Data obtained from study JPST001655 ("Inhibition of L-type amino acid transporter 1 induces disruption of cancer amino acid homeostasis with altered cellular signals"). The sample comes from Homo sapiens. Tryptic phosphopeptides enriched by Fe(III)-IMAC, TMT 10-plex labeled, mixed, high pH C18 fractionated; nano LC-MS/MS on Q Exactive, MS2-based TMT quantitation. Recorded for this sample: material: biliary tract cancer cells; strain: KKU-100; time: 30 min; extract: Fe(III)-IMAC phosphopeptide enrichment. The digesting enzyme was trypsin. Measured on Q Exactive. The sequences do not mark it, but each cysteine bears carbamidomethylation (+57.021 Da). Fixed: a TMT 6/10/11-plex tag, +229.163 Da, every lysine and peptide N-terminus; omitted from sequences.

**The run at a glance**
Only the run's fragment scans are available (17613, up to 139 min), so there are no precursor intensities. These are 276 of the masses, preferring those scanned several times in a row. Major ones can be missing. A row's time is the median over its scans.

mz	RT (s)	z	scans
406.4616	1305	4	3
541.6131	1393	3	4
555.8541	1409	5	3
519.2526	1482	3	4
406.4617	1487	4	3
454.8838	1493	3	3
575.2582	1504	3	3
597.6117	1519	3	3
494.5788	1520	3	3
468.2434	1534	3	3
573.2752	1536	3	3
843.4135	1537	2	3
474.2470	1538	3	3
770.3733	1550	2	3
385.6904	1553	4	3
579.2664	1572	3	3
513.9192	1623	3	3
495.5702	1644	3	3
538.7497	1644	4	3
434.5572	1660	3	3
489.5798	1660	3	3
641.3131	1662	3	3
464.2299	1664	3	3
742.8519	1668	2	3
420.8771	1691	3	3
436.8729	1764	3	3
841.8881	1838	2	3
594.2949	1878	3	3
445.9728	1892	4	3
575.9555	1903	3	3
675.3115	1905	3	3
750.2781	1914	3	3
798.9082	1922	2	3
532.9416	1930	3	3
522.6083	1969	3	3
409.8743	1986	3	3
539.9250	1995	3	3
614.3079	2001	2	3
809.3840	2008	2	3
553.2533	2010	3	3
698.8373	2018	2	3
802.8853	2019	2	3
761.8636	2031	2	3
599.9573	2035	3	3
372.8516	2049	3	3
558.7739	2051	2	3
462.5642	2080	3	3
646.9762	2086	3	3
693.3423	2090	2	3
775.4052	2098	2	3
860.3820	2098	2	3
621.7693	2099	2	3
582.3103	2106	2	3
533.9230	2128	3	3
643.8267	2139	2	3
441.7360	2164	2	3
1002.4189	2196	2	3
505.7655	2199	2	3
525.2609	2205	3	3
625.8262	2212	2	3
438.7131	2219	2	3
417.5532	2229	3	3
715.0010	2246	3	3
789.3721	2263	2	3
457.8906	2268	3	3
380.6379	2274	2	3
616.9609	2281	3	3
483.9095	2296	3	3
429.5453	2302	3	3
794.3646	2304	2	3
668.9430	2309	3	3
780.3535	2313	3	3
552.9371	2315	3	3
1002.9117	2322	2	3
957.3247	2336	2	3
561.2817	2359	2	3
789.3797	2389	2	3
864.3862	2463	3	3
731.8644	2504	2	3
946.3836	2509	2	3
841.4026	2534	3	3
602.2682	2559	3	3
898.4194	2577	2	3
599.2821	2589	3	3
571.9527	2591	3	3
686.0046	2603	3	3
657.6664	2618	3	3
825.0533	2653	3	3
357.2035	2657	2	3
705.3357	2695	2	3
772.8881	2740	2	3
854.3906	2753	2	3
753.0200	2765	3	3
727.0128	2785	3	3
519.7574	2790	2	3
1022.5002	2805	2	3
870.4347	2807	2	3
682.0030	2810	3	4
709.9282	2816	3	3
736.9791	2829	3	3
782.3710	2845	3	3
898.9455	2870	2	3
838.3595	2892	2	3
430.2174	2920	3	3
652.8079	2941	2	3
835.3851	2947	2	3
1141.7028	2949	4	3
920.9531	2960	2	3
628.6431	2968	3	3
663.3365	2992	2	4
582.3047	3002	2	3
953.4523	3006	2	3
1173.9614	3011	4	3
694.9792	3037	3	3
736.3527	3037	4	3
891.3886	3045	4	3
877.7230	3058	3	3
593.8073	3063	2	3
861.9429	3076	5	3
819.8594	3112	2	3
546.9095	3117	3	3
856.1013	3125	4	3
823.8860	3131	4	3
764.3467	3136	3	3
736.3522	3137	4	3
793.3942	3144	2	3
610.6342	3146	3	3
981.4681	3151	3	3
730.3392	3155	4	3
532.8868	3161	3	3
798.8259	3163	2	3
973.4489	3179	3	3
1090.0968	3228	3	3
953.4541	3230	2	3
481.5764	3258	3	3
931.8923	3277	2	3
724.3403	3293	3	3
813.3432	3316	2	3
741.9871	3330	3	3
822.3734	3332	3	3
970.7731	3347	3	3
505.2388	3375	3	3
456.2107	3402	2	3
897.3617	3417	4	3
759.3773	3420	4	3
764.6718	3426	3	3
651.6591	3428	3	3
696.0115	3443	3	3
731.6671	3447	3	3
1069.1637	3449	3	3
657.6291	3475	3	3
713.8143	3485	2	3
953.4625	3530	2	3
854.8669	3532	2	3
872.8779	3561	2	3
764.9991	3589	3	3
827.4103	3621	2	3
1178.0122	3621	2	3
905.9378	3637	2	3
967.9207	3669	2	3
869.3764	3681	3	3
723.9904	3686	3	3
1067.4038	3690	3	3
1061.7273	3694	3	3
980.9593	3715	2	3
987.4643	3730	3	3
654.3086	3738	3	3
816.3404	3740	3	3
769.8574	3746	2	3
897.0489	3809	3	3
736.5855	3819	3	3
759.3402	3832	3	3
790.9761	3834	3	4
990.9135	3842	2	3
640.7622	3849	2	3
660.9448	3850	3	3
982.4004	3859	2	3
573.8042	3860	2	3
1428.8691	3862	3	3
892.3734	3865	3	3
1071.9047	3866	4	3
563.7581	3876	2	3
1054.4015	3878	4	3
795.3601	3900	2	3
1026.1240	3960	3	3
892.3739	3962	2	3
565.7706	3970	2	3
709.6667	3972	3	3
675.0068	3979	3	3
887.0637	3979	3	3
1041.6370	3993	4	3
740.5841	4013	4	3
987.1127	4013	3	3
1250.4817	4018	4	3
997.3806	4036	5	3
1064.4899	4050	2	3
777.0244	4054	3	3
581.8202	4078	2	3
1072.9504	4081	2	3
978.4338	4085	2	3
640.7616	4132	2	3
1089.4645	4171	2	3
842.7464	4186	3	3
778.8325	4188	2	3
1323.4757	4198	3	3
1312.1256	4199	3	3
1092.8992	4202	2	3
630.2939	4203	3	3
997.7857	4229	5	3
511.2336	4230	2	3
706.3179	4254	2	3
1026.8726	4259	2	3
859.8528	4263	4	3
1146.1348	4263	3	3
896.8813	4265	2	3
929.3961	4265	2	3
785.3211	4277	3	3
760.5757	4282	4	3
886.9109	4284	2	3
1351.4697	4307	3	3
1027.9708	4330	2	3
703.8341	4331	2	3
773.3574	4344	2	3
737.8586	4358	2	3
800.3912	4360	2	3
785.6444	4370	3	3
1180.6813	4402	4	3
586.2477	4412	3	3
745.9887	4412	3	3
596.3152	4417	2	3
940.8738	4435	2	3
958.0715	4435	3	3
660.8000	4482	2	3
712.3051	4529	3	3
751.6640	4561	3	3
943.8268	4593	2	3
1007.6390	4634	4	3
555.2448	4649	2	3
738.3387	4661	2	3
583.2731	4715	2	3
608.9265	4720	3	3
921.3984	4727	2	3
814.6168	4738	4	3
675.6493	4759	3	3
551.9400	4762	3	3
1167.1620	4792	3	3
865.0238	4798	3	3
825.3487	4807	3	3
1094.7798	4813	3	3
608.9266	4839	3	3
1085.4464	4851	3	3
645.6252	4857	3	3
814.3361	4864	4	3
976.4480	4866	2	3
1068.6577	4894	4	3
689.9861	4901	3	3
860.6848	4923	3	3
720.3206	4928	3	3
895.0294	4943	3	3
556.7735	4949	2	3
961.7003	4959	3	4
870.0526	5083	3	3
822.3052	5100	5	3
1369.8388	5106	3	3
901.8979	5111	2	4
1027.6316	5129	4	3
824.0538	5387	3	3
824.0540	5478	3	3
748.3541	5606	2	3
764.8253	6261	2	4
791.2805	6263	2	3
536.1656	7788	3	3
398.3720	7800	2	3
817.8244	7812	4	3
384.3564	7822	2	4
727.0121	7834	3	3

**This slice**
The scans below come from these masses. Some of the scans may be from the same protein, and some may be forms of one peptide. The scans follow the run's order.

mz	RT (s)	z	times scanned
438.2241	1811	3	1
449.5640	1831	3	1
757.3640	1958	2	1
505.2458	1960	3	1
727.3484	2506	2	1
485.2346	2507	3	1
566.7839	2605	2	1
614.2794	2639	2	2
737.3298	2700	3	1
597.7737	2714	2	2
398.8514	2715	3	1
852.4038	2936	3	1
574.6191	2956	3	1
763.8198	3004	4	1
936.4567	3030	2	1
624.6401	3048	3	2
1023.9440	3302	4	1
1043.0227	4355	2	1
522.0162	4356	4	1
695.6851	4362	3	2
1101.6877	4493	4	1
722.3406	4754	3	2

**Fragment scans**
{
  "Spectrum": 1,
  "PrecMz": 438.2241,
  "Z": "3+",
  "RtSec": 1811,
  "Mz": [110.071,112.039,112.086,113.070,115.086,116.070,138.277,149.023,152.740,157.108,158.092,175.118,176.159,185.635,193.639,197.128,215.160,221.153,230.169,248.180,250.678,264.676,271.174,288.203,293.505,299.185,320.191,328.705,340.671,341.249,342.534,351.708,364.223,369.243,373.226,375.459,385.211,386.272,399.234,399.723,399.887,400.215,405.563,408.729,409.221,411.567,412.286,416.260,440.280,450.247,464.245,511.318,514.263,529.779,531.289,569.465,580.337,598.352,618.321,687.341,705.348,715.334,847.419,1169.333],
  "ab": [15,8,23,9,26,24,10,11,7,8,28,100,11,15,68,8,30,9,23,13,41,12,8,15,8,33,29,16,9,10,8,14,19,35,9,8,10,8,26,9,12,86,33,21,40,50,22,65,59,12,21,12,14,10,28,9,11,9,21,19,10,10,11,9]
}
Peak annotations:
| m/z | ion |
|---|---|
| 112.086 | Imm-R-NH3 |
| 157.108 | y1-H2O |
| 158.092 | y1-NH3 |
| 175.118 | y1 |
| 193.639 | b1²⁺ |
| 230.169 | whole tag |
| 264.676 | b3²⁺ |
| 271.174 | y2-NH3 |
| 288.203 | y2 |
| 299.185 | b4-H3PO4²⁺ |
| 386.272 | b1 |
| 399.234 | y3-NH3 |
| 400.215 | b6-H3PO4²⁺ |
| 405.563 | p-H3PO4³⁺ |
| 416.260 | y3 |
| 440.280 | b2-NH3 |
| 464.245 | b7-H3PO4²⁺ |
| 511.318 | b3-NH3 |
| 514.263 | y4-NH3 |
| 531.289 | y4 |
| 618.321 | y5 |
| 687.341 | y6-H3PO4 |
Likeliest peptide: RAAS[Phospho]SDQLR
Estimated probability: 98%
Source protein: Tight junction protein 2 (TJP2, Q9UDY2)

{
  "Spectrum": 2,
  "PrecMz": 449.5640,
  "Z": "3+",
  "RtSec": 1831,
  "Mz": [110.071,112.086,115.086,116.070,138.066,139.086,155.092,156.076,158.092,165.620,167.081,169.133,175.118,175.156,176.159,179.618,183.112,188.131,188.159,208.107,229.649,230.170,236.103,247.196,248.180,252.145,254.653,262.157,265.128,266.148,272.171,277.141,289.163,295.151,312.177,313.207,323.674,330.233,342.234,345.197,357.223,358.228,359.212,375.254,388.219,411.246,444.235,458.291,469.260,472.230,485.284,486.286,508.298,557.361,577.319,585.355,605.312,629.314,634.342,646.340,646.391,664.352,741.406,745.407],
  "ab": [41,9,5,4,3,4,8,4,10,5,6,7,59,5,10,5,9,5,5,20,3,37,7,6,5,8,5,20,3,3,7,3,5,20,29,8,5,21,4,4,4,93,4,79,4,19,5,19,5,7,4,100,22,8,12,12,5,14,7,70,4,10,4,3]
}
Peak annotations:
| m/z | ion |
|---|---|
| 110.071 | Imm-H |
| 112.086 | Imm-R-NH3 |
| 158.092 | y1-NH3 |
| 175.118 | y1 |
| 230.170 | whole tag |
| 254.653 | y4²⁺ |
| 289.163 | y5-H3PO4²⁺ |
| 295.151 | y2-NH3 |
| 312.177 | y2 |
| 330.233 | a1 |
| 358.228 | b1 |
| 411.246 | y3 |
| 458.291 | a2 |
| 469.260 | b2-NH3 |
| 486.286 | b2 |
| 508.298 | y4 |
| 557.361 | a3 |
| 577.319 | y5-H3PO4 |
| 585.355 | b3 |
| 664.352 | y6-H3PO4 |
| 741.406 | b5-H3PO4 |
Likeliest peptide: QQVSS[Phospho]PVHR
Estimated probability: 98%
Source protein: Zinc finger protein with KRAB and SCAN domains 2 (ZKSCAN2, Q63HK3)

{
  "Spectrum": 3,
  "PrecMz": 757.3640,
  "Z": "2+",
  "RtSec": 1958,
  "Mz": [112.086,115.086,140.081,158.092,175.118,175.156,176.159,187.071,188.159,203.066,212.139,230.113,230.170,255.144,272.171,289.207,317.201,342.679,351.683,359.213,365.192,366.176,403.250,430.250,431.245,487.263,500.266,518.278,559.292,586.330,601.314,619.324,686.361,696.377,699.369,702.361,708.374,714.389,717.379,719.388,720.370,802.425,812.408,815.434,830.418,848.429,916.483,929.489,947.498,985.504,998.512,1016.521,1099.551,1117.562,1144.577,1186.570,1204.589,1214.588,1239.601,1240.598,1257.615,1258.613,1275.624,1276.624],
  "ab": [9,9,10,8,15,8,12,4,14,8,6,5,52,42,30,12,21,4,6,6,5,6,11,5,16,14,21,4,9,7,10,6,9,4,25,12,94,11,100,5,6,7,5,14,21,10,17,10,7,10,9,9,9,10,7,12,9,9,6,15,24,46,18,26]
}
Peak annotations:
| m/z | ion |
|---|---|
| 112.086 | Imm-R-NH3 |
| 158.092 | y1-NH3 |
| 175.118 | y1 |
| 230.113 | int. TQ |
| 230.170 | whole tag |
| 255.144 | y2-NH3 |
| 272.171 | y2 |
| 289.207 | a1 |
| 317.201 | b1 |
| 403.250 | a2 |
| 431.245 | b2 |
| 487.263 | y4 |
| 500.266 | b3-H3PO4 |
| 586.330 | y5 |
| 601.314 | b4-H3PO4 |
| 696.377 | y6-H2O |
| 702.361 | b5-H3PO4 |
| 708.374 | p-H3PO4²⁺ |
| 714.389 | y6 |
| 815.434 | y7 |
| 830.418 | b6-H3PO4 |
| 916.483 | y8 |
| 929.489 | b7-H3PO4 |
| 985.504 | y9-H3PO4 |
| 1016.521 | b8-H3PO4 |
| 1099.551 | y10-H3PO4 |
| 1144.577 | b9-H3PO4 |
Likeliest peptide: SNS[Phospho]TTQVSQPR
Estimated probability: 75%
Could also be: SNST[Phospho]TQVSQPR (15%); SNSTT[Phospho]QVSQPR (10%)
The site of the modification is ambiguous.
Source protein: Centrosomal protein of 131 kDa (CEP131, Q9UPN4)

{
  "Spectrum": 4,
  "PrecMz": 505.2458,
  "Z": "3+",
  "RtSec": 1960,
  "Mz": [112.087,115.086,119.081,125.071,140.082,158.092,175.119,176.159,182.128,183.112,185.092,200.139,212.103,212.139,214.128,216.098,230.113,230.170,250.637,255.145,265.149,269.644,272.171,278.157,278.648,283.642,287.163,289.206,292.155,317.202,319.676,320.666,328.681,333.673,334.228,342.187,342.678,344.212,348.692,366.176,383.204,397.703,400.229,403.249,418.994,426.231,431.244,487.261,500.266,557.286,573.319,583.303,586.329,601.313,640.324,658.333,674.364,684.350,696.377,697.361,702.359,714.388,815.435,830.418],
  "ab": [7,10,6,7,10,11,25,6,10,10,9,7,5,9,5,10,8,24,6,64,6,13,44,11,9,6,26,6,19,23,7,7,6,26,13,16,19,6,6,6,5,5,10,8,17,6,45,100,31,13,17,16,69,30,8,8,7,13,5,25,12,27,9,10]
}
Peak annotations:
| m/z | ion |
|---|---|
| 112.087 | Imm-R-NH3 |
| 158.092 | y1-NH3 |
| 175.119 | y1 |
| 212.103 | int. TQ-H2O |
| 216.098 | int. SQ |
| 230.113 | int. TQ |
| 230.170 | whole tag |
| 255.145 | y2-NH3 |
| 272.171 | y2 |
| 289.206 | a1 |
| 317.202 | b1 |
| 348.692 | y6-H2O²⁺ |
| 383.204 | y3-NH3 |
| 400.229 | y3 |
| 403.249 | a2 |
| 431.244 | b2 |
| 487.261 | y4 |
| 500.266 | b3-H3PO4 |
| 586.329 | y5 |
| 601.313 | b4-H3PO4 |
| 696.377 | y6-H2O |
| 697.361 | y6-NH3 |
| 702.359 | b5-H3PO4 |
| 714.388 | y6 |
| 815.435 | y7 |
| 830.418 | b6-H3PO4 |
Likeliest peptide: SNS[Phospho]TTQVSQPR
Estimated probability: 95%
Source protein: Centrosomal protein of 131 kDa (CEP131, Q9UPN4)

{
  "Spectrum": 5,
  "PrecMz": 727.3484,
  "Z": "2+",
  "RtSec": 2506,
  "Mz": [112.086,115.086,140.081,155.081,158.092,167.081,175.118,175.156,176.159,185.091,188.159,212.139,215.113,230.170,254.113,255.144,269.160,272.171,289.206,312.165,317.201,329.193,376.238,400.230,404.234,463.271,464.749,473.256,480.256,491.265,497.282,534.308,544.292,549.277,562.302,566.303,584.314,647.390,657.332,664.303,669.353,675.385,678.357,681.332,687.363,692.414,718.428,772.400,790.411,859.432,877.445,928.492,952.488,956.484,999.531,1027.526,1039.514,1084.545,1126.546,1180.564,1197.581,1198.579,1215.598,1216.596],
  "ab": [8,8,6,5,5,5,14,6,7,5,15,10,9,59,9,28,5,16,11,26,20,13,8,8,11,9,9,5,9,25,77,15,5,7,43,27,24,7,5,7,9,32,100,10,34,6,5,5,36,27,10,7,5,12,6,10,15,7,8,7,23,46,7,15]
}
Peak annotations:
| m/z | ion |
|---|---|
| 112.086 | Imm-R-NH3 |
| 155.081 | int. GP |
| 158.092 | y1-NH3 |
| 175.118 | y1 |
| 230.170 | whole tag |
| 255.144 | y2-NH3 |
| 272.171 | y2 |
| 289.206 | a1 |
| 312.165 | y3-NH3 |
| 317.201 | b1 |
| 329.193 | y3 |
| 376.238 | a2 |
| 400.230 | y4 |
| 404.234 | b2 |
| 463.271 | a3 |
| 473.256 | b3-H2O |
| 480.256 | y5-NH3 |
| 491.265 | b3 |
| 497.282 | y5 |
| 534.308 | a4 |
| 544.292 | b4-H2O |
| 562.302 | b4 |
| 566.303 | y6-H3PO4 |
| 647.390 | a5 |
| 675.385 | b5 |
| 678.357 | p-H3PO4²⁺ |
| 681.332 | y7-H3PO4 |
| 772.400 | b6-H2O |
| 790.411 | b6 |
| 859.432 | b7-H3PO4 |
| 952.488 | y10-H3PO4 |
| 956.484 | b8-H3PO4 |
| 1027.526 | b9-H3PO4 |
| 1039.514 | y11-H3PO4 |
| 1084.545 | b10-H3PO4 |
Likeliest peptide: SSSALDS[Phospho]PAGPR
Estimated probability: 99%
Source protein: Centrosomal protein of 131 kDa (CEP131, Q9UPN4)

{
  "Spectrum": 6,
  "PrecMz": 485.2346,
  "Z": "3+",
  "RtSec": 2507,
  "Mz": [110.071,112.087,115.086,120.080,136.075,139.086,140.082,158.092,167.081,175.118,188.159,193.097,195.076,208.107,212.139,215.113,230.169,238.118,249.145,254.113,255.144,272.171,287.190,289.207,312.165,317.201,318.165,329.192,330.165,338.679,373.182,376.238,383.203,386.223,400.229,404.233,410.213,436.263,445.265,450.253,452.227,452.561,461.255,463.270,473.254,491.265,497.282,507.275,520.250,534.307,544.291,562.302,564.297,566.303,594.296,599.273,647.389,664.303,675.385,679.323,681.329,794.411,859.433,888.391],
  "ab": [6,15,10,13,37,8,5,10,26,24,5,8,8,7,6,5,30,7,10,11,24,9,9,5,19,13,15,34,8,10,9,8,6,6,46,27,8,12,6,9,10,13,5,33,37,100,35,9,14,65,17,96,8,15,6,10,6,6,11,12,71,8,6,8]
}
Same neutral mass as scan 5, at another charge and at about the same time. Recurring here: scan 5's b3, b4, b5, y1, y2, y3, y4 and y5.
Peak annotations:
| m/z | ion |
|---|---|
| 112.087 | Imm-R-NH3 |
| 158.092 | y1-NH3 |
| 175.118 | y1 |
| 230.169 | whole tag |
| 249.145 | y5²⁺ |
| 255.144 | y2-NH3 |
| 272.171 | y2 |
| 289.207 | a1 |
| 312.165 | y3-NH3 |
| 317.201 | b1 |
| 329.192 | y3 |
| 376.238 | a2 |
| 383.203 | y4-NH3 |
| 386.223 | b2-H2O |
| 400.229 | y4 |
| 404.233 | b2 |
| 463.270 | a3 |
| 473.254 | b3-H2O |
| 491.265 | b3 |
| 497.282 | y5 |
| 534.307 | a4 |
| 544.291 | b4-H2O |
| 562.302 | b4 |
| 566.303 | y6-H3PO4 |
| 647.389 | a5 |
| 675.385 | b5 |
| 681.329 | y7-H3PO4 |
| 794.411 | y8-H3PO4 |
| 859.433 | b7-H3PO4 |
Likeliest peptide: SSSALDS[Phospho]PAGPR
Estimated probability: 99%
Source protein: Centrosomal protein of 131 kDa (CEP131, Q9UPN4)

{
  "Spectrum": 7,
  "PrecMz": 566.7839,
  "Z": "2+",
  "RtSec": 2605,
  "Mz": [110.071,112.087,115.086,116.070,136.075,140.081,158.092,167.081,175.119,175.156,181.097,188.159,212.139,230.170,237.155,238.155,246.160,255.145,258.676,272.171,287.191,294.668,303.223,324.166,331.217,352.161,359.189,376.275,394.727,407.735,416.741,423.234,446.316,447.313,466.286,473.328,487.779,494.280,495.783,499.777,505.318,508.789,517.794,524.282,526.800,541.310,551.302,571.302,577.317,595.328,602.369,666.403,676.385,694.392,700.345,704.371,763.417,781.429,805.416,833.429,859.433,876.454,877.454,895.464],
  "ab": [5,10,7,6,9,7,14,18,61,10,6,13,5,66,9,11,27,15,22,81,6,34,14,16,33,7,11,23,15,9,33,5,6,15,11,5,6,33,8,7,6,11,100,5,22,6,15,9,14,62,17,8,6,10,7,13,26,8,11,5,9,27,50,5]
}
Peak annotations:
| m/z | ion |
|---|---|
| 112.087 | Imm-R-NH3 |
| 136.075 | Imm-Y |
| 158.092 | y1-NH3 |
| 175.119 | y1 |
| 230.170 | whole tag |
| 255.145 | y2-NH3 |
| 272.171 | y2 |
| 303.223 | a1 |
| 331.217 | b1 |
| 466.286 | a2 |
| 494.280 | b2 |
| 517.794 | p-H3PO4²⁺ |
| 541.310 | y5-H3PO4 |
| 577.317 | b3-H2O |
| 595.328 | b3 |
| 666.403 | a4 |
| 676.385 | b4-H2O |
| 694.392 | b4 |
| 704.371 | y6-H3PO4 |
| 763.417 | b5-H3PO4 |
Likeliest peptide: TYTVS[Phospho]PR
Estimated probability: 98%
Source protein: G protein-regulated inducer of neurite outgrowth 1 (GPRIN1, Q7Z2K8)

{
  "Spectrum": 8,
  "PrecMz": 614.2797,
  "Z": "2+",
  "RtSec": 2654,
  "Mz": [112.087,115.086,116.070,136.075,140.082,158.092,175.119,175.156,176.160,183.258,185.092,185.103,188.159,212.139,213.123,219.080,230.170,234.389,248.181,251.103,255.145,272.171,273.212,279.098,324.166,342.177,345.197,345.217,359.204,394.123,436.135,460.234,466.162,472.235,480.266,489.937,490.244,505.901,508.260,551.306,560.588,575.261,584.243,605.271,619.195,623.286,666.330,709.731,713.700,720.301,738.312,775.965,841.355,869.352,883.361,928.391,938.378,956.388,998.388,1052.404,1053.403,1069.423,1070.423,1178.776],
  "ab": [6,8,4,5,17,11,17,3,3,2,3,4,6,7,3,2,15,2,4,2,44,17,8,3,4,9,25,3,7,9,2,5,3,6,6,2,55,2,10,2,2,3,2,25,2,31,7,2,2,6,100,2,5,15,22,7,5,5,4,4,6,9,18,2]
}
Peak annotations:
| m/z | ion |
|---|---|
| 112.087 | Imm-R-NH3 |
| 136.075 | Imm-Y |
| 158.092 | y1-NH3 |
| 175.119 | y1 |
| 185.092 | int. SP |
| 219.080 | int. MS |
| 230.170 | whole tag |
| 251.103 | int. YD-CO |
| 255.145 | y2-NH3 |
| 272.171 | y2 |
| 279.098 | int. YD |
| 342.177 | y3-NH3 |
| 345.197 | b1 |
| 359.204 | y3 |
| 394.123 | int. YDD |
| 472.235 | y4-H2O |
| 480.266 | a2 |
| 490.244 | y4 |
| 508.260 | b2 |
| 605.271 | y5 |
| 623.286 | b3 |
| 720.301 | y6 |
| 738.312 | b4 |
| 841.355 | a5 |
| 869.352 | b5 |
| 883.361 | y7 |
| 928.391 | a6 |
| 938.378 | b6-H2O |
| 956.388 | b6 |
Likeliest peptide: DYDDMSPR
Estimated probability: 99%
Source protein: Heterogeneous nuclear ribonucleoprotein K (HNRNPK, P61978)

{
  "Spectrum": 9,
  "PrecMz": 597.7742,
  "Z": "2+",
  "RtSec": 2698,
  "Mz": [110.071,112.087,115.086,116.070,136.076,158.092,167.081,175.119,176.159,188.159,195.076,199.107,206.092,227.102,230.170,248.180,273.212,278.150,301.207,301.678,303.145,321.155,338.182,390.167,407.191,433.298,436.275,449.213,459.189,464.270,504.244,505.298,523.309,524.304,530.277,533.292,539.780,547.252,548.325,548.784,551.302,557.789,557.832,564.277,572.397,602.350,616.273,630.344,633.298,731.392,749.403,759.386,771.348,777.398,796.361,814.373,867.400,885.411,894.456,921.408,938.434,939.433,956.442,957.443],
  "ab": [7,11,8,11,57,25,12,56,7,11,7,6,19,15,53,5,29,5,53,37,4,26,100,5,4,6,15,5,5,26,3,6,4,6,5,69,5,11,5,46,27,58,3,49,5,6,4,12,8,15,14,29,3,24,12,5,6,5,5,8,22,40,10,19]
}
Peak annotations:
| m/z | ion |
|---|---|
| 112.087 | Imm-R-NH3 |
| 136.076 | Imm-Y |
| 158.092 | y1-NH3 |
| 175.119 | y1 |
| 199.107 | int. PE-CO |
| 227.102 | int. PE |
| 230.170 | whole tag |
| 273.212 | a1 |
| 301.207 | b1 |
| 321.155 | y2-NH3 |
| 338.182 | y2 |
| 390.167 | int. PEY |
| 436.275 | a2 |
| 449.213 | y3-H2O |
| 464.270 | b2 |
| 533.292 | b3-H3PO4 |
| 547.252 | y4-NH3 |
| 548.784 | p-H3PO4²⁺ |
| 564.277 | y4 |
| 630.344 | b4-H3PO4 |
| 633.298 | y5-H3PO4 |
| 759.386 | b5-H3PO4 |
| 796.361 | y6-H3PO4 |
Likeliest peptide: AYS[Phospho]PEYR
Estimated probability: 99%
Source protein: Tight junction protein 2 (TJP2, Q9UDY2)

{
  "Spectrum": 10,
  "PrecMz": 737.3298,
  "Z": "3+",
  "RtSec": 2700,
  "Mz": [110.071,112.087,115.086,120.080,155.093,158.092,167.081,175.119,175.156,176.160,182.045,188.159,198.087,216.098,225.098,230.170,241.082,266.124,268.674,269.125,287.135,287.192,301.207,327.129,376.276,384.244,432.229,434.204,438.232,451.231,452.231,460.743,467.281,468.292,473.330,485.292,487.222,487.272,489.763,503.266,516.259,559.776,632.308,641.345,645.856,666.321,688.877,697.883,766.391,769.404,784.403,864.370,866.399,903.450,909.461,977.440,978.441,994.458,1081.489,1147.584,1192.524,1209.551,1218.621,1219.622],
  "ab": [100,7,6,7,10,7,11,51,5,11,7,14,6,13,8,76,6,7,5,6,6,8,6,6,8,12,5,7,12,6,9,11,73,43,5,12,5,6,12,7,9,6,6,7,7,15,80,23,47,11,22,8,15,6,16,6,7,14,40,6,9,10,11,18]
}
Peak annotations:
| m/z | ion |
|---|---|
| 110.071 | Imm-H |
| 112.087 | Imm-R-NH3 |
| 120.080 | Imm-F |
| 158.092 | y1-NH3 |
| 175.119 | y1 |
| 198.087 | int. QS-H2O |
| 216.098 | int. QS |
| 230.170 | whole tag |
| 266.124 | int. HQ |
| 287.135 | y2-NH3 |
| 384.244 | b2 |
| 434.204 | y3-NH3 |
| 451.231 | y3 |
| 452.231 | b7-H3PO4²⁺ |
| 467.281 | b3-H3PO4 |
| 516.259 | b8-H3PO4²⁺ |
| 559.776 | b9-H3PO4²⁺ |
| 666.321 | y5 |
| 766.391 | b6-H3PO4 |
| 864.370 | b6 |
| 866.399 | y7 |
| 903.450 | b7-H3PO4 |
| 977.440 | y8-NH3 |
| 978.441 | y8-NH3 13C |
| 994.458 | y8 |
| 1081.489 | y9 |
| 1192.524 | y10-NH3 |
| 1209.551 | y10 |
Likeliest peptide: PGT[Phospho]PSDHQSQEASQFER
Estimated probability: 60%
Could also be: PGTPS[Phospho]DHQSQEASQFER (35%)
The site of the modification is ambiguous.
Source protein: GRB10-interacting GYF protein 2 (GIGYF2, Q6Y7W6)

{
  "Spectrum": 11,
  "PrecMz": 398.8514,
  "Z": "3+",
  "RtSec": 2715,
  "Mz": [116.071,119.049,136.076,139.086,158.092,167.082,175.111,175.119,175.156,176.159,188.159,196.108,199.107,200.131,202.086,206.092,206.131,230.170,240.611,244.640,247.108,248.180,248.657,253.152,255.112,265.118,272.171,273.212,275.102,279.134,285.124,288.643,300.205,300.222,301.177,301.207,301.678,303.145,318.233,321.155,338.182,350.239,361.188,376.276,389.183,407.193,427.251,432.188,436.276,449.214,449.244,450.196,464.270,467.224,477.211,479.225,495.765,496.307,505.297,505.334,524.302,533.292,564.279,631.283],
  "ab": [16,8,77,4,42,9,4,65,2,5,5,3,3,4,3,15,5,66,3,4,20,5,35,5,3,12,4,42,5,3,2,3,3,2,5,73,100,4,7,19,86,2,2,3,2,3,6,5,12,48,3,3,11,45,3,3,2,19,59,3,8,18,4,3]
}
Same neutral mass as scan 9, at another charge and at about the same time. Shared peaks include scan 9's b1, b2, y1, y2 and y4.
Peak annotations:
| m/z | ion |
|---|---|
| 136.076 | Imm-Y |
| 158.092 | y1-NH3 |
| 175.119 | y1 |
| 230.170 | whole tag |
| 273.212 | a1 |
| 301.207 | b1 |
| 321.155 | y2-NH3 |
| 338.182 | y2 |
| 436.276 | a2 |
| 449.214 | y3-H2O |
| 450.196 | y3-NH3 |
| 464.270 | b2 |
| 467.224 | y3 |
| 533.292 | b3-H3PO4 |
| 564.279 | y4 |
Likeliest peptide: AYS[Phospho]PEYR
Estimated probability: 99%
Source protein: Tight junction protein 2 (TJP2, Q9UDY2)

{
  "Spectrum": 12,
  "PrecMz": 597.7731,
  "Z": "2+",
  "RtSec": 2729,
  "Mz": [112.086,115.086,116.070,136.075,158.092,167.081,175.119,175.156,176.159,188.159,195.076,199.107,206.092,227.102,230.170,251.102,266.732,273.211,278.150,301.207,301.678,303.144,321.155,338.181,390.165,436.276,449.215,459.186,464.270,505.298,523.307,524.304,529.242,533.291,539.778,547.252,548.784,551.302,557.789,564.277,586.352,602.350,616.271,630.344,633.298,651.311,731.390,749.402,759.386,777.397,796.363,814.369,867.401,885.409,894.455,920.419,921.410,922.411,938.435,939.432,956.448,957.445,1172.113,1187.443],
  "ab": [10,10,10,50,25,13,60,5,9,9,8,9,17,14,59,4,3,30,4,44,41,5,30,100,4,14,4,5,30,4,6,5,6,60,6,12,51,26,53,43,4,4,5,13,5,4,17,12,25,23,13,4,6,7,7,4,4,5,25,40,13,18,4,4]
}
Same neutral mass as scan 11, at another charge and at about the same time. Recurring here: scan 11's b1, b2, y1, y2 and y4.
Peak annotations:
| m/z | ion |
|---|---|
| 112.086 | Imm-R-NH3 |
| 136.075 | Imm-Y |
| 158.092 | y1-NH3 |
| 175.119 | y1 |
| 199.107 | int. PE-CO |
| 227.102 | int. PE |
| 230.170 | whole tag |
| 273.211 | a1 |
| 301.207 | b1 |
| 321.155 | y2-NH3 |
| 338.181 | y2 |
| 390.165 | int. PEY |
| 436.276 | a2 |
| 449.215 | y3-H2O |
| 464.270 | b2 |
| 533.291 | b3-H3PO4 |
| 547.252 | y4-NH3 |
| 548.784 | p-H3PO4²⁺ |
| 564.277 | y4 |
| 630.344 | b4-H3PO4 |
| 633.298 | y5-H3PO4 |
| 759.386 | b5-H3PO4 |
| 796.363 | y6-H3PO4 |
Likeliest peptide: AYS[Phospho]PEYR
Estimated probability: 99%
Source protein: Tight junction protein 2 (TJP2, Q9UDY2)

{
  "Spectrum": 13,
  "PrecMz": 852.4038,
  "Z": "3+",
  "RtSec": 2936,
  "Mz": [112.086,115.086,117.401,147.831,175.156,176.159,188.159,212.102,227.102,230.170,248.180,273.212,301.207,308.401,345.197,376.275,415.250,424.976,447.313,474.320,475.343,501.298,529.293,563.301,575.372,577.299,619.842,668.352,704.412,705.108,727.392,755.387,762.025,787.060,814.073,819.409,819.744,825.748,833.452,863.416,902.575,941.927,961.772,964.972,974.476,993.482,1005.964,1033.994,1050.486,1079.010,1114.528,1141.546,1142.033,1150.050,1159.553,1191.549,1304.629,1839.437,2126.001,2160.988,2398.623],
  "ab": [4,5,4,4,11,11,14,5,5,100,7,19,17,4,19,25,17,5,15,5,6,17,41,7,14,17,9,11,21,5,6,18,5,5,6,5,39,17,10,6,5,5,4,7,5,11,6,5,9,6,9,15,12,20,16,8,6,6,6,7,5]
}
Peak annotations:
| m/z | ion |
|---|---|
| 112.086 | Imm-R-NH3 |
| 212.102 | int. NP |
| 227.102 | int. PE |
| 230.170 | whole tag |
| 273.212 | a1 |
| 301.207 | b1 |
| 376.275 | y1 |
| 415.250 | b2 |
| 447.313 | y2 |
| 501.298 | a3 |
| 529.293 | b3 |
| 575.372 | y3 |
| 577.299 | b8²⁺ |
| 668.352 | b10-H3PO4²⁺ |
| 704.412 | y4 |
| 727.392 | a5 |
| 755.387 | b5 |
| 819.744 | p-H3PO4³⁺ |
| 833.452 | y5 |
| 941.927 | b14-H3PO4²⁺ |
| 964.972 | y14-H3PO4²⁺ |
| 993.482 | y6 |
| 1005.964 | b15-H3PO4²⁺ |
| 1079.010 | y16-H3PO4²⁺ |
| 1191.549 | y8-H3PO4 |
| 1304.629 | y9-H3PO4 |
Likeliest peptide: ANNPEQNRLS[Phospho]ECEEQAK
Estimated probability: 99%
Source protein: Staphylococcal nuclease domain-containing protein 1 (SND1, Q7KZF4)

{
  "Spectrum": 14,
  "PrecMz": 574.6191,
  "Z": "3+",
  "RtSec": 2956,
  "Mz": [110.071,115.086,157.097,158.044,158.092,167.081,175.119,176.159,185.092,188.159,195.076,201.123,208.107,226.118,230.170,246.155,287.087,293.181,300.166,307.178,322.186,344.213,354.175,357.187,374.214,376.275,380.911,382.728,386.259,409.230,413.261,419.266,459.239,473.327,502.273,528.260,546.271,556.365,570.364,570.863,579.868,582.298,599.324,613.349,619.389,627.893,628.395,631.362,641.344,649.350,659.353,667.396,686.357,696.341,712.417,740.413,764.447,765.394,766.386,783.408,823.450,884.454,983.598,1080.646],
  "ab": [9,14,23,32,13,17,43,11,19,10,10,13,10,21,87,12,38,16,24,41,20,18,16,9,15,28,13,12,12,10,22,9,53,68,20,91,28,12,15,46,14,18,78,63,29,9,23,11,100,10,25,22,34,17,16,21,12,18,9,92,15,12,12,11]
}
Peak annotations:
| m/z | ion |
|---|---|
| 157.097 | int. PS-CO |
| 158.092 | y1-NH3 |
| 167.081 | int. PS-H2O |
| 175.119 | y1 |
| 185.092 | int. PS |
| 201.123 | int. SL |
| 226.118 | int. PQ |
| 230.170 | whole tag |
| 246.155 | y2 |
| 300.166 | y5²⁺ |
| 344.213 | b1 |
| 354.175 | int. PQQ |
| 357.187 | y3-NH3 |
| 374.214 | y3 |
| 459.239 | b2 |
| 502.273 | y4 |
| 528.260 | b3-H2O |
| 546.271 | b3 |
| 582.298 | y5-NH3 |
| 599.324 | y5 |
| 631.362 | a4 |
| 641.344 | b4-H2O |
| 659.353 | b4 |
| 686.357 | y6 |
| 740.413 | b5-H2O |
| 765.394 | y7-H2O |
| 766.386 | y7-NH3 |
| 783.408 | y7 |
Likeliest peptide: NDSLVT[Phospho]PSPQQAR
Estimated probability: 55%
Could also be: NDS[Phospho]LVTPSPQQAR (40%)
The site of the modification is ambiguous.
Source protein: Isoform 2 of Mitochondrial fission factor (MFF, Q9GZY8-2)

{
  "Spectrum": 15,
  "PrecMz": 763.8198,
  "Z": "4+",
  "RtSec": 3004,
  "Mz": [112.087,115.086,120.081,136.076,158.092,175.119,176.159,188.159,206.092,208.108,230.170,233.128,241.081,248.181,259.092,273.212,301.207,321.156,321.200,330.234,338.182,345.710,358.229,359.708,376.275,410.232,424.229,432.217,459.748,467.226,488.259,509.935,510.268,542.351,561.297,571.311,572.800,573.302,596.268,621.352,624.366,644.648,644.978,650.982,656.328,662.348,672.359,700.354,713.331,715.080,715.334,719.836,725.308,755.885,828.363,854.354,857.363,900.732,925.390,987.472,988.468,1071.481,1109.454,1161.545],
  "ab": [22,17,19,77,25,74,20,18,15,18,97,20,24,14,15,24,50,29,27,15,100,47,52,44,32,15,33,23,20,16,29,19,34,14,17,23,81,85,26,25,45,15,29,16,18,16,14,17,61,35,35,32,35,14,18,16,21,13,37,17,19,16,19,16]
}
Peak annotations:
| m/z | ion |
|---|---|
| 112.087 | Imm-R-NH3 |
| 136.076 | Imm-Y |
| 158.092 | y1-NH3 |
| 175.119 | y1 |
| 230.170 | whole tag |
| 273.212 | a1 |
| 301.207 | b1 |
| 321.156 | y2-NH3 |
| 321.200 | b4²⁺ |
| 338.182 | y2 |
| 467.226 | y3 |
| 572.800 | b8²⁺ |
| 573.302 | b8²⁺ 13C |
| 596.268 | y4 |
| 624.366 | b4-NH3 |
| 725.308 | y5 |
| 854.354 | y6 |
| 925.390 | y7 |
Likeliest peptide: APSRPYQDTRGS[Phospho]YGS[Phospho]DAEEEEYR
Estimated probability: 25%
Could also be: APSRPYQDTRGSY[Phospho]GS[Phospho]DAEEEEYR (20%); APSRPYQDT[Phospho]RGSYGS[Phospho]DAEEEEYR (15%); APSRPYQDTRGS[Phospho]Y[Phospho]GSDAEEEEYR (10%)
The site of the modification is ambiguous.
Source protein: Tight junction protein 2 (TJP2, Q9UDY2), if the peptide is right

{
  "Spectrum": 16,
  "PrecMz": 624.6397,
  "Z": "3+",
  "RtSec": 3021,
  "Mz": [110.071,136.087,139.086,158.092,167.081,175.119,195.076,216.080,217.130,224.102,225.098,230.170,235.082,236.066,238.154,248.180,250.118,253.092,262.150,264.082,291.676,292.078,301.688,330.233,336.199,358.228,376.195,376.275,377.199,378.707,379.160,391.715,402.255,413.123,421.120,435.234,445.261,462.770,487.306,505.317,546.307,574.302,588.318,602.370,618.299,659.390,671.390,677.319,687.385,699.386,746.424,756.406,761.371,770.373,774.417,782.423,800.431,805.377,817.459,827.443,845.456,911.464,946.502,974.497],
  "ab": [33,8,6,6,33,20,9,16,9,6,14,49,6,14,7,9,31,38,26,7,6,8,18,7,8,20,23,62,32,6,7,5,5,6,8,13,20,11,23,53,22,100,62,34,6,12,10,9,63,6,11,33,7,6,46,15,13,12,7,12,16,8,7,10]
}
Peak annotations:
| m/z | ion |
|---|---|
| 230.170 | whole tag |
| 301.688 | y3²⁺ |
| 330.233 | a1 |
| 336.199 | y4-H3PO4²⁺ |
| 358.228 | b1 |
| 376.275 | y1 |
| 445.261 | b2 |
| 487.306 | y2-H2O |
| 505.317 | y2 |
| 546.307 | a3 |
| 574.302 | b3 |
| 602.370 | y3 |
| 659.390 | a4 |
| 671.390 | y4-H3PO4 |
| 687.385 | b4 |
| 746.424 | a5 |
| 756.406 | b5-H2O |
| 774.417 | b5 |
| 800.431 | y5-H3PO4 |
| 817.459 | a6 |
| 827.443 | b6-H2O |
| 845.456 | b6 |
| 946.502 | a7 |
| 974.497 | b7 |
Likeliest peptide: QSELSAEES[Phospho]PEK
Estimated probability: 99%
Source protein: Coiled-coil domain-containing protein 93 (CCDC93, Q567U6)

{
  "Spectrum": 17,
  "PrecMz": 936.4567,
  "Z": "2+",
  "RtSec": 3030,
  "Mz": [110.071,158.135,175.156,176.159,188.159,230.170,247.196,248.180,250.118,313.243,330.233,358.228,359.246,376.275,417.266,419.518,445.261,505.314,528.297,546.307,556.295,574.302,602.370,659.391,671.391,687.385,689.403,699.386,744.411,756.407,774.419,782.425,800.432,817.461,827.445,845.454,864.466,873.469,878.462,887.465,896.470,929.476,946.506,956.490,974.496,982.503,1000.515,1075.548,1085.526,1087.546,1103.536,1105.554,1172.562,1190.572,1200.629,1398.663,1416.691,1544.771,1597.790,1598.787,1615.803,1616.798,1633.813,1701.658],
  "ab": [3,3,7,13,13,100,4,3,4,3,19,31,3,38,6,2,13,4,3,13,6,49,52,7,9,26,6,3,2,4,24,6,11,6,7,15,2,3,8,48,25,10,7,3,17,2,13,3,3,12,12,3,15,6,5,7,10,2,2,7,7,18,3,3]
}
The same neutral mass as scan 16, in a different charge state and at about the same time. Shared peaks include that scan's b3, b4, b5, b6, b7, y1, y2 and y3.
Peak annotations:
| m/z | ion |
|---|---|
| 230.170 | whole tag |
| 330.233 | a1 |
| 358.228 | b1 |
| 359.246 | y1-NH3 |
| 376.275 | y1 |
| 417.266 | a2 |
| 445.261 | b2 |
| 505.314 | y2 |
| 546.307 | a3 |
| 556.295 | b3-H2O |
| 574.302 | b3 |
| 602.370 | y3 |
| 659.391 | a4 |
| 671.391 | y4-H3PO4 |
| 687.385 | b4 |
| 756.407 | b5-H2O |
| 774.419 | b5 |
| 800.432 | y5-H3PO4 |
| 817.461 | a6 |
| 827.445 | b6-H2O |
| 845.454 | b6 |
| 887.465 | p-H3PO4²⁺ |
| 929.476 | y6-H3PO4 |
| 946.506 | a7 |
| 956.490 | b7-H2O |
| 974.496 | b7 |
| 1000.515 | y7-H3PO4 |
| 1075.548 | a8 |
| 1085.526 | b8-H2O |
| 1087.546 | y8-H3PO4 |
| 1103.536 | b8 |
| 1172.562 | b9-H3PO4 |
| 1200.629 | y9-H3PO4 |
| 1398.663 | b11-H3PO4 |
| 1416.691 | y11-H3PO4 |
Likeliest peptide: QSELSAEES[Phospho]PEK
Estimated probability: 99%
Source protein: Coiled-coil domain-containing protein 93 (CCDC93, Q567U6)

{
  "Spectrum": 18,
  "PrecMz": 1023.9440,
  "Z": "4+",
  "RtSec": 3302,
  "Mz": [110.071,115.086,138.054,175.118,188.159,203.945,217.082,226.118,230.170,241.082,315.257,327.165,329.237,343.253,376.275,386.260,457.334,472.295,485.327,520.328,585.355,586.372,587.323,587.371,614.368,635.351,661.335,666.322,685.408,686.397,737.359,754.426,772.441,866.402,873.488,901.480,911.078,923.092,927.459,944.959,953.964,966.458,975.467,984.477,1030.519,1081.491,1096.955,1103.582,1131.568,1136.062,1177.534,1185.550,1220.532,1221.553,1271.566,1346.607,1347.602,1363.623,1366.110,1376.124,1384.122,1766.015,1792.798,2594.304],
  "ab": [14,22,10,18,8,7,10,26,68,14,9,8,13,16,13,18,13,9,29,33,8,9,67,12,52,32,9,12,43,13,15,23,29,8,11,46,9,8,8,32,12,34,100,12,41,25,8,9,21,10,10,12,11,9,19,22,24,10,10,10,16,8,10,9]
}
Peak annotations: none made
Likeliest peptide: unassigned

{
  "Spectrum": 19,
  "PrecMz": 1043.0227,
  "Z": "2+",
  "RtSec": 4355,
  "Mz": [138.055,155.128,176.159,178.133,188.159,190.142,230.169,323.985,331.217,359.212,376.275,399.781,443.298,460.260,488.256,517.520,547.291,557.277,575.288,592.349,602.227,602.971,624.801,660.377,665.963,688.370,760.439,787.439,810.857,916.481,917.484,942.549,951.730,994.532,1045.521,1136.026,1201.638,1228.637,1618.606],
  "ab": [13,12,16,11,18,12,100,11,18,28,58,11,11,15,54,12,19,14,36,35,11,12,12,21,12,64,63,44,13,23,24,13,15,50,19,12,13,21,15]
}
Peak annotations:
| m/z | ion |
|---|---|
| 230.169 | whole tag |
| 331.217 | a1 |
| 359.212 | b1 |
| 376.275 | y1 |
| 460.260 | a2 |
| 488.256 | b2 |
| 547.291 | a3 |
| 557.277 | b3-H2O |
| 575.288 | b3 |
| 592.349 | y3 |
| 660.377 | a4 |
| 688.370 | b4 |
| 760.439 | y5 |
| 787.439 | b5 |
| 916.481 | b6 |
| 917.484 | b6 13C |
| 942.549 | y7-H3PO4 |
| 1045.521 | b7 |
Likeliest peptide: EESLVEELS[Phospho]PASEK
Estimated probability: 99%
Source protein: Bcl-2-like protein 13 (BCL2L13, Q9BXK5)

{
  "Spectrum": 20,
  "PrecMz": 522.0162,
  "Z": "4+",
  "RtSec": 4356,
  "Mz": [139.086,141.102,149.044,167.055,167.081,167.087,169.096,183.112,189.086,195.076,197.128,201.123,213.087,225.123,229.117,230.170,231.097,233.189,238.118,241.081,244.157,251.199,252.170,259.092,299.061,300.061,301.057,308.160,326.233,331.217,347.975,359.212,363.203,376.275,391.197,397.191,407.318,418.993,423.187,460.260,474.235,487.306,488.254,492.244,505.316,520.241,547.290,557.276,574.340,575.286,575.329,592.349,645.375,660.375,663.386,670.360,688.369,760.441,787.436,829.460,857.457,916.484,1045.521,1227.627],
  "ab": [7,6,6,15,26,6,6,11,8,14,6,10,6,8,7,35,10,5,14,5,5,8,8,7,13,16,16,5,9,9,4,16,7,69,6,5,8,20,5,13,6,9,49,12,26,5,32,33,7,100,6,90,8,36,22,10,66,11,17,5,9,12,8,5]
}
The same neutral mass as scan 19, in a different charge state and at about the same time. The peaks in common include scan 19's b3, b4, b5, b6, b7, y1, y3 and y5.
Peak annotations:
| m/z | ion |
|---|---|
| 141.102 | int. PA-CO |
| 169.096 | int. PA |
| 183.112 | int. SL-H2O |
| 201.123 | int. SL |
| 229.117 | int. VE |
| 230.170 | whole tag |
| 231.097 | int. EE-CO |
| 241.081 | int. EE-H2O |
| 244.157 | y2-H2O²⁺ |
| 259.092 | int. EE |
| 331.217 | a1 |
| 359.212 | b1 |
| 376.275 | y1 |
| 460.260 | a2 |
| 487.306 | y2-H2O |
| 488.254 | b2 |
| 505.316 | y2 |
| 547.290 | a3 |
| 557.276 | b3-H2O |
| 574.340 | y3-H2O |
| 575.286 | b3 |
| 592.349 | y3 |
| 645.375 | y4-H2O |
| 660.375 | a4 |
| 663.386 | y4 |
| 670.360 | b4-H2O |
| 688.369 | b4 |
| 760.441 | y5 |
| 787.436 | b5 |
| 829.460 | y6-H3PO4 |
| 916.484 | b6 |
| 1045.521 | b7 |
| 1227.627 | b9-H3PO4 |
Likeliest peptide: EESLVEELS[Phospho]PASEK
Estimated probability: 99%
Source protein: Bcl-2-like protein 13 (BCL2L13, Q9BXK5)

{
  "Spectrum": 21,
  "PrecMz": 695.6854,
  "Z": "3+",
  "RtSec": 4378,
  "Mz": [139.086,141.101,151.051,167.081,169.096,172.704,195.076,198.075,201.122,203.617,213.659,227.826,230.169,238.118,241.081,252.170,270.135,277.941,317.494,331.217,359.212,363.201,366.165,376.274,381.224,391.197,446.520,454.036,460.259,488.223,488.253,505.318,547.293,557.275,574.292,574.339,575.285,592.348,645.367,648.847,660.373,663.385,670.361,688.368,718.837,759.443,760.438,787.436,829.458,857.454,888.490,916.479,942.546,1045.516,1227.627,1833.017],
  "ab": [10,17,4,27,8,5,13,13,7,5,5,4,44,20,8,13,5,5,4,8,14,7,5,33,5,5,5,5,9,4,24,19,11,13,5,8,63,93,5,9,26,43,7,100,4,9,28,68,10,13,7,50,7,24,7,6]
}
The same neutral mass as scan 20, in a different charge state and at about the same time. Shared peaks include scan 20's b5, b6, b7, y1, y2, y3, y4 and y5.
Peak annotations:
| m/z | ion |
|---|---|
| 141.101 | int. PA-CO |
| 169.096 | int. PA |
| 201.122 | int. SL |
| 230.169 | whole tag |
| 331.217 | a1 |
| 359.212 | b1 |
| 376.274 | y1 |
| 460.259 | a2 |
| 488.253 | b2 |
| 505.318 | y2 |
| 547.293 | a3 |
| 557.275 | b3-H2O |
| 574.339 | y3-H2O |
| 575.285 | b3 |
| 592.348 | y3 |
| 660.373 | a4 |
| 663.385 | y4 |
| 670.361 | b4-H2O |
| 688.368 | b4 |
| 759.443 | a5 |
| 760.438 | y5 |
| 787.436 | b5 |
| 829.458 | y6-H3PO4 |
| 888.490 | a6 |
| 916.479 | b6 |
| 942.546 | y7-H3PO4 |
| 1045.516 | b7 |
| 1227.627 | b9-H3PO4 |
Likeliest peptide: EESLVEELS[Phospho]PASEK
Estimated probability: 99%
Source protein: Bcl-2-like protein 13 (BCL2L13, Q9BXK5)

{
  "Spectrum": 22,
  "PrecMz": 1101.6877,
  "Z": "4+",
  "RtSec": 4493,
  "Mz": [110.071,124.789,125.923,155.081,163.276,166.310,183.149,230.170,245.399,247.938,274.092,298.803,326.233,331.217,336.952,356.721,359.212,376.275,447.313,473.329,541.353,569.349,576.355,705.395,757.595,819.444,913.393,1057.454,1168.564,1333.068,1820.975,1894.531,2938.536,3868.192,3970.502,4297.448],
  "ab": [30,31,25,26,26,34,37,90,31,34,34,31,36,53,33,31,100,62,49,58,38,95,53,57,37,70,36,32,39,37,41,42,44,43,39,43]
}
Peak annotations:
| m/z | ion |
|---|---|
| 110.071 | Imm-H |
| 230.170 | whole tag |
| 331.217 | a1 |
| 359.212 | b1 |
| 376.275 | y1 |
| 447.313 | y2 |
| 541.353 | a3 |
| 569.349 | b3 |
| 576.355 | y3 |
| 705.395 | y4 |
| 819.444 | y5 |
Likeliest peptide: EPIPEEQEMDFRPVDEGEECS[Phospho]DS[Phospho]EGS[Phospho]HNEEAK
Estimated probability: 30%
Source protein: GRB10-interacting GYF protein 2 (GIGYF2, Q6Y7W6), if the peptide is right

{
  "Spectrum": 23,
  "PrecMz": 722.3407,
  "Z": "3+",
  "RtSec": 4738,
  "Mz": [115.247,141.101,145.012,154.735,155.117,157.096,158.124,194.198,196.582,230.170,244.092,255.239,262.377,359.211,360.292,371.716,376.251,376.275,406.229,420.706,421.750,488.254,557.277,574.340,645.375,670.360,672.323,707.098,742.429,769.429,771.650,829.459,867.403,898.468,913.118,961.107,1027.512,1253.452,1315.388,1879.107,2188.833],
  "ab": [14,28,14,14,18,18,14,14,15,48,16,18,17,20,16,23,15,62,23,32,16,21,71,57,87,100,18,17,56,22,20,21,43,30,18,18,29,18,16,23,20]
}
Against scan 20, this peptide measures about 79.96 Da heavier. The peaks in common include scan 20's b1, b2 and y1. Shifted by that mass: scan 20's b5 to 867.403.
Peak annotations:
| m/z | ion |
|---|---|
| 230.170 | whole tag |
| 359.211 | b1 |
| 371.716 | y5-H3PO4²⁺ |
| 376.275 | y1 |
| 420.706 | y5²⁺ |
| 488.254 | b2 |
| 557.277 | b3-H3PO4 |
| 574.340 | y3-H3PO4 |
| 645.375 | y4-H3PO4 |
| 670.360 | b4-H3PO4 |
| 742.429 | y5-H3PO4 |
| 769.429 | b5-H3PO4 |
| 829.459 | y6-H3PO4 |
| 867.403 | b5 |
| 898.468 | b6-H3PO4 |
| 1027.512 | b7-H3PO4 |
Likeliest peptide: EES[Phospho]LVEELSPAS[Phospho]EK
Estimated probability: 99%
Source protein: Bcl-2-like protein 13 (BCL2L13, Q9BXK5)

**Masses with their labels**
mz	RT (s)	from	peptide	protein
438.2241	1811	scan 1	RAAS[Phospho]SDQLR	TJP2
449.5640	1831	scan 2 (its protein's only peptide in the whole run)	QQVSS[Phospho]PVHR	ZKSCAN2 (rests on one peptide)
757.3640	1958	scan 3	SNS[Phospho]TTQVSQPR (site uncertain)	CEP131
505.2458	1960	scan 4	SNS[Phospho]TTQVSQPR	CEP131
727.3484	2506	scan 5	SSSALDS[Phospho]PAGPR	CEP131
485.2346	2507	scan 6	SSSALDS[Phospho]PAGPR	CEP131
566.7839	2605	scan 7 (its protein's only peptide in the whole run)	TYTVS[Phospho]PR	GPRIN1 (rests on one peptide)
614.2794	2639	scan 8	DYDDMSPR	HNRNPK
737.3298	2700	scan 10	PGT[Phospho]PSDHQSQEASQFER (site uncertain)	GIGYF2
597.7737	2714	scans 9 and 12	AYS[Phospho]PEYR	TJP2
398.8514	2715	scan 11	AYS[Phospho]PEYR	TJP2
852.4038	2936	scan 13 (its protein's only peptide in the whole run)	ANNPEQNRLS[Phospho]ECEEQAK	SND1 (rests on one peptide)
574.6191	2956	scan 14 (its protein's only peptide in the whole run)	NDSLVT[Phospho]PSPQQAR (site uncertain)	MFF (rests on one peptide)
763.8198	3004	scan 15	APSRPYQDTRGS[Phospho]YGS[Phospho]DAEEEEYR (only a guess)	TJP2, if the peptide is right
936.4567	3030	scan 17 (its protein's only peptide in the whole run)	QSELSAEES[Phospho]PEK	CCDC93 (rests on one peptide)
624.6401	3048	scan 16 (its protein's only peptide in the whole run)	QSELSAEES[Phospho]PEK	CCDC93 (rests on one peptide)
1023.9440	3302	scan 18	unknown	-
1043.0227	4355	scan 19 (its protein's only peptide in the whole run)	EESLVEELS[Phospho]PASEK	BCL2L13 (rests on one peptide)
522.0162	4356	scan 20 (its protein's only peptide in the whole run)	EESLVEELS[Phospho]PASEK	BCL2L13 (rests on one peptide)
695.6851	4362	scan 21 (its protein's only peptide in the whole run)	EESLVEELS[Phospho]PASEK	BCL2L13 (rests on one peptide)
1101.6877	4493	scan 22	EPIPEEQEMDFRPVDEGEECS[Phospho]DS[Phospho]EGS[Phospho]HNEEAK (only a guess)	GIGYF2, if the peptide is right
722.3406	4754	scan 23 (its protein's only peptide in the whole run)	EES[Phospho]LVEELSPAS[Phospho]EK	BCL2L13 (rests on one peptide)

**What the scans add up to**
- Scans 1, 9, 11 and 12: 2 peptides of Tight junction protein 2 (TJP2, Q9UDY2). These scans cover residues 264-270 and 975-983 of its 1190 residues. Scan 15 may belong here too.
- Scans 3, 4, 5 and 6: 2 peptides of Centrosomal protein of 131 kDa (CEP131, Q9UPN4). These scans cover residues 76-86 and 144-155 of its 1083 residues.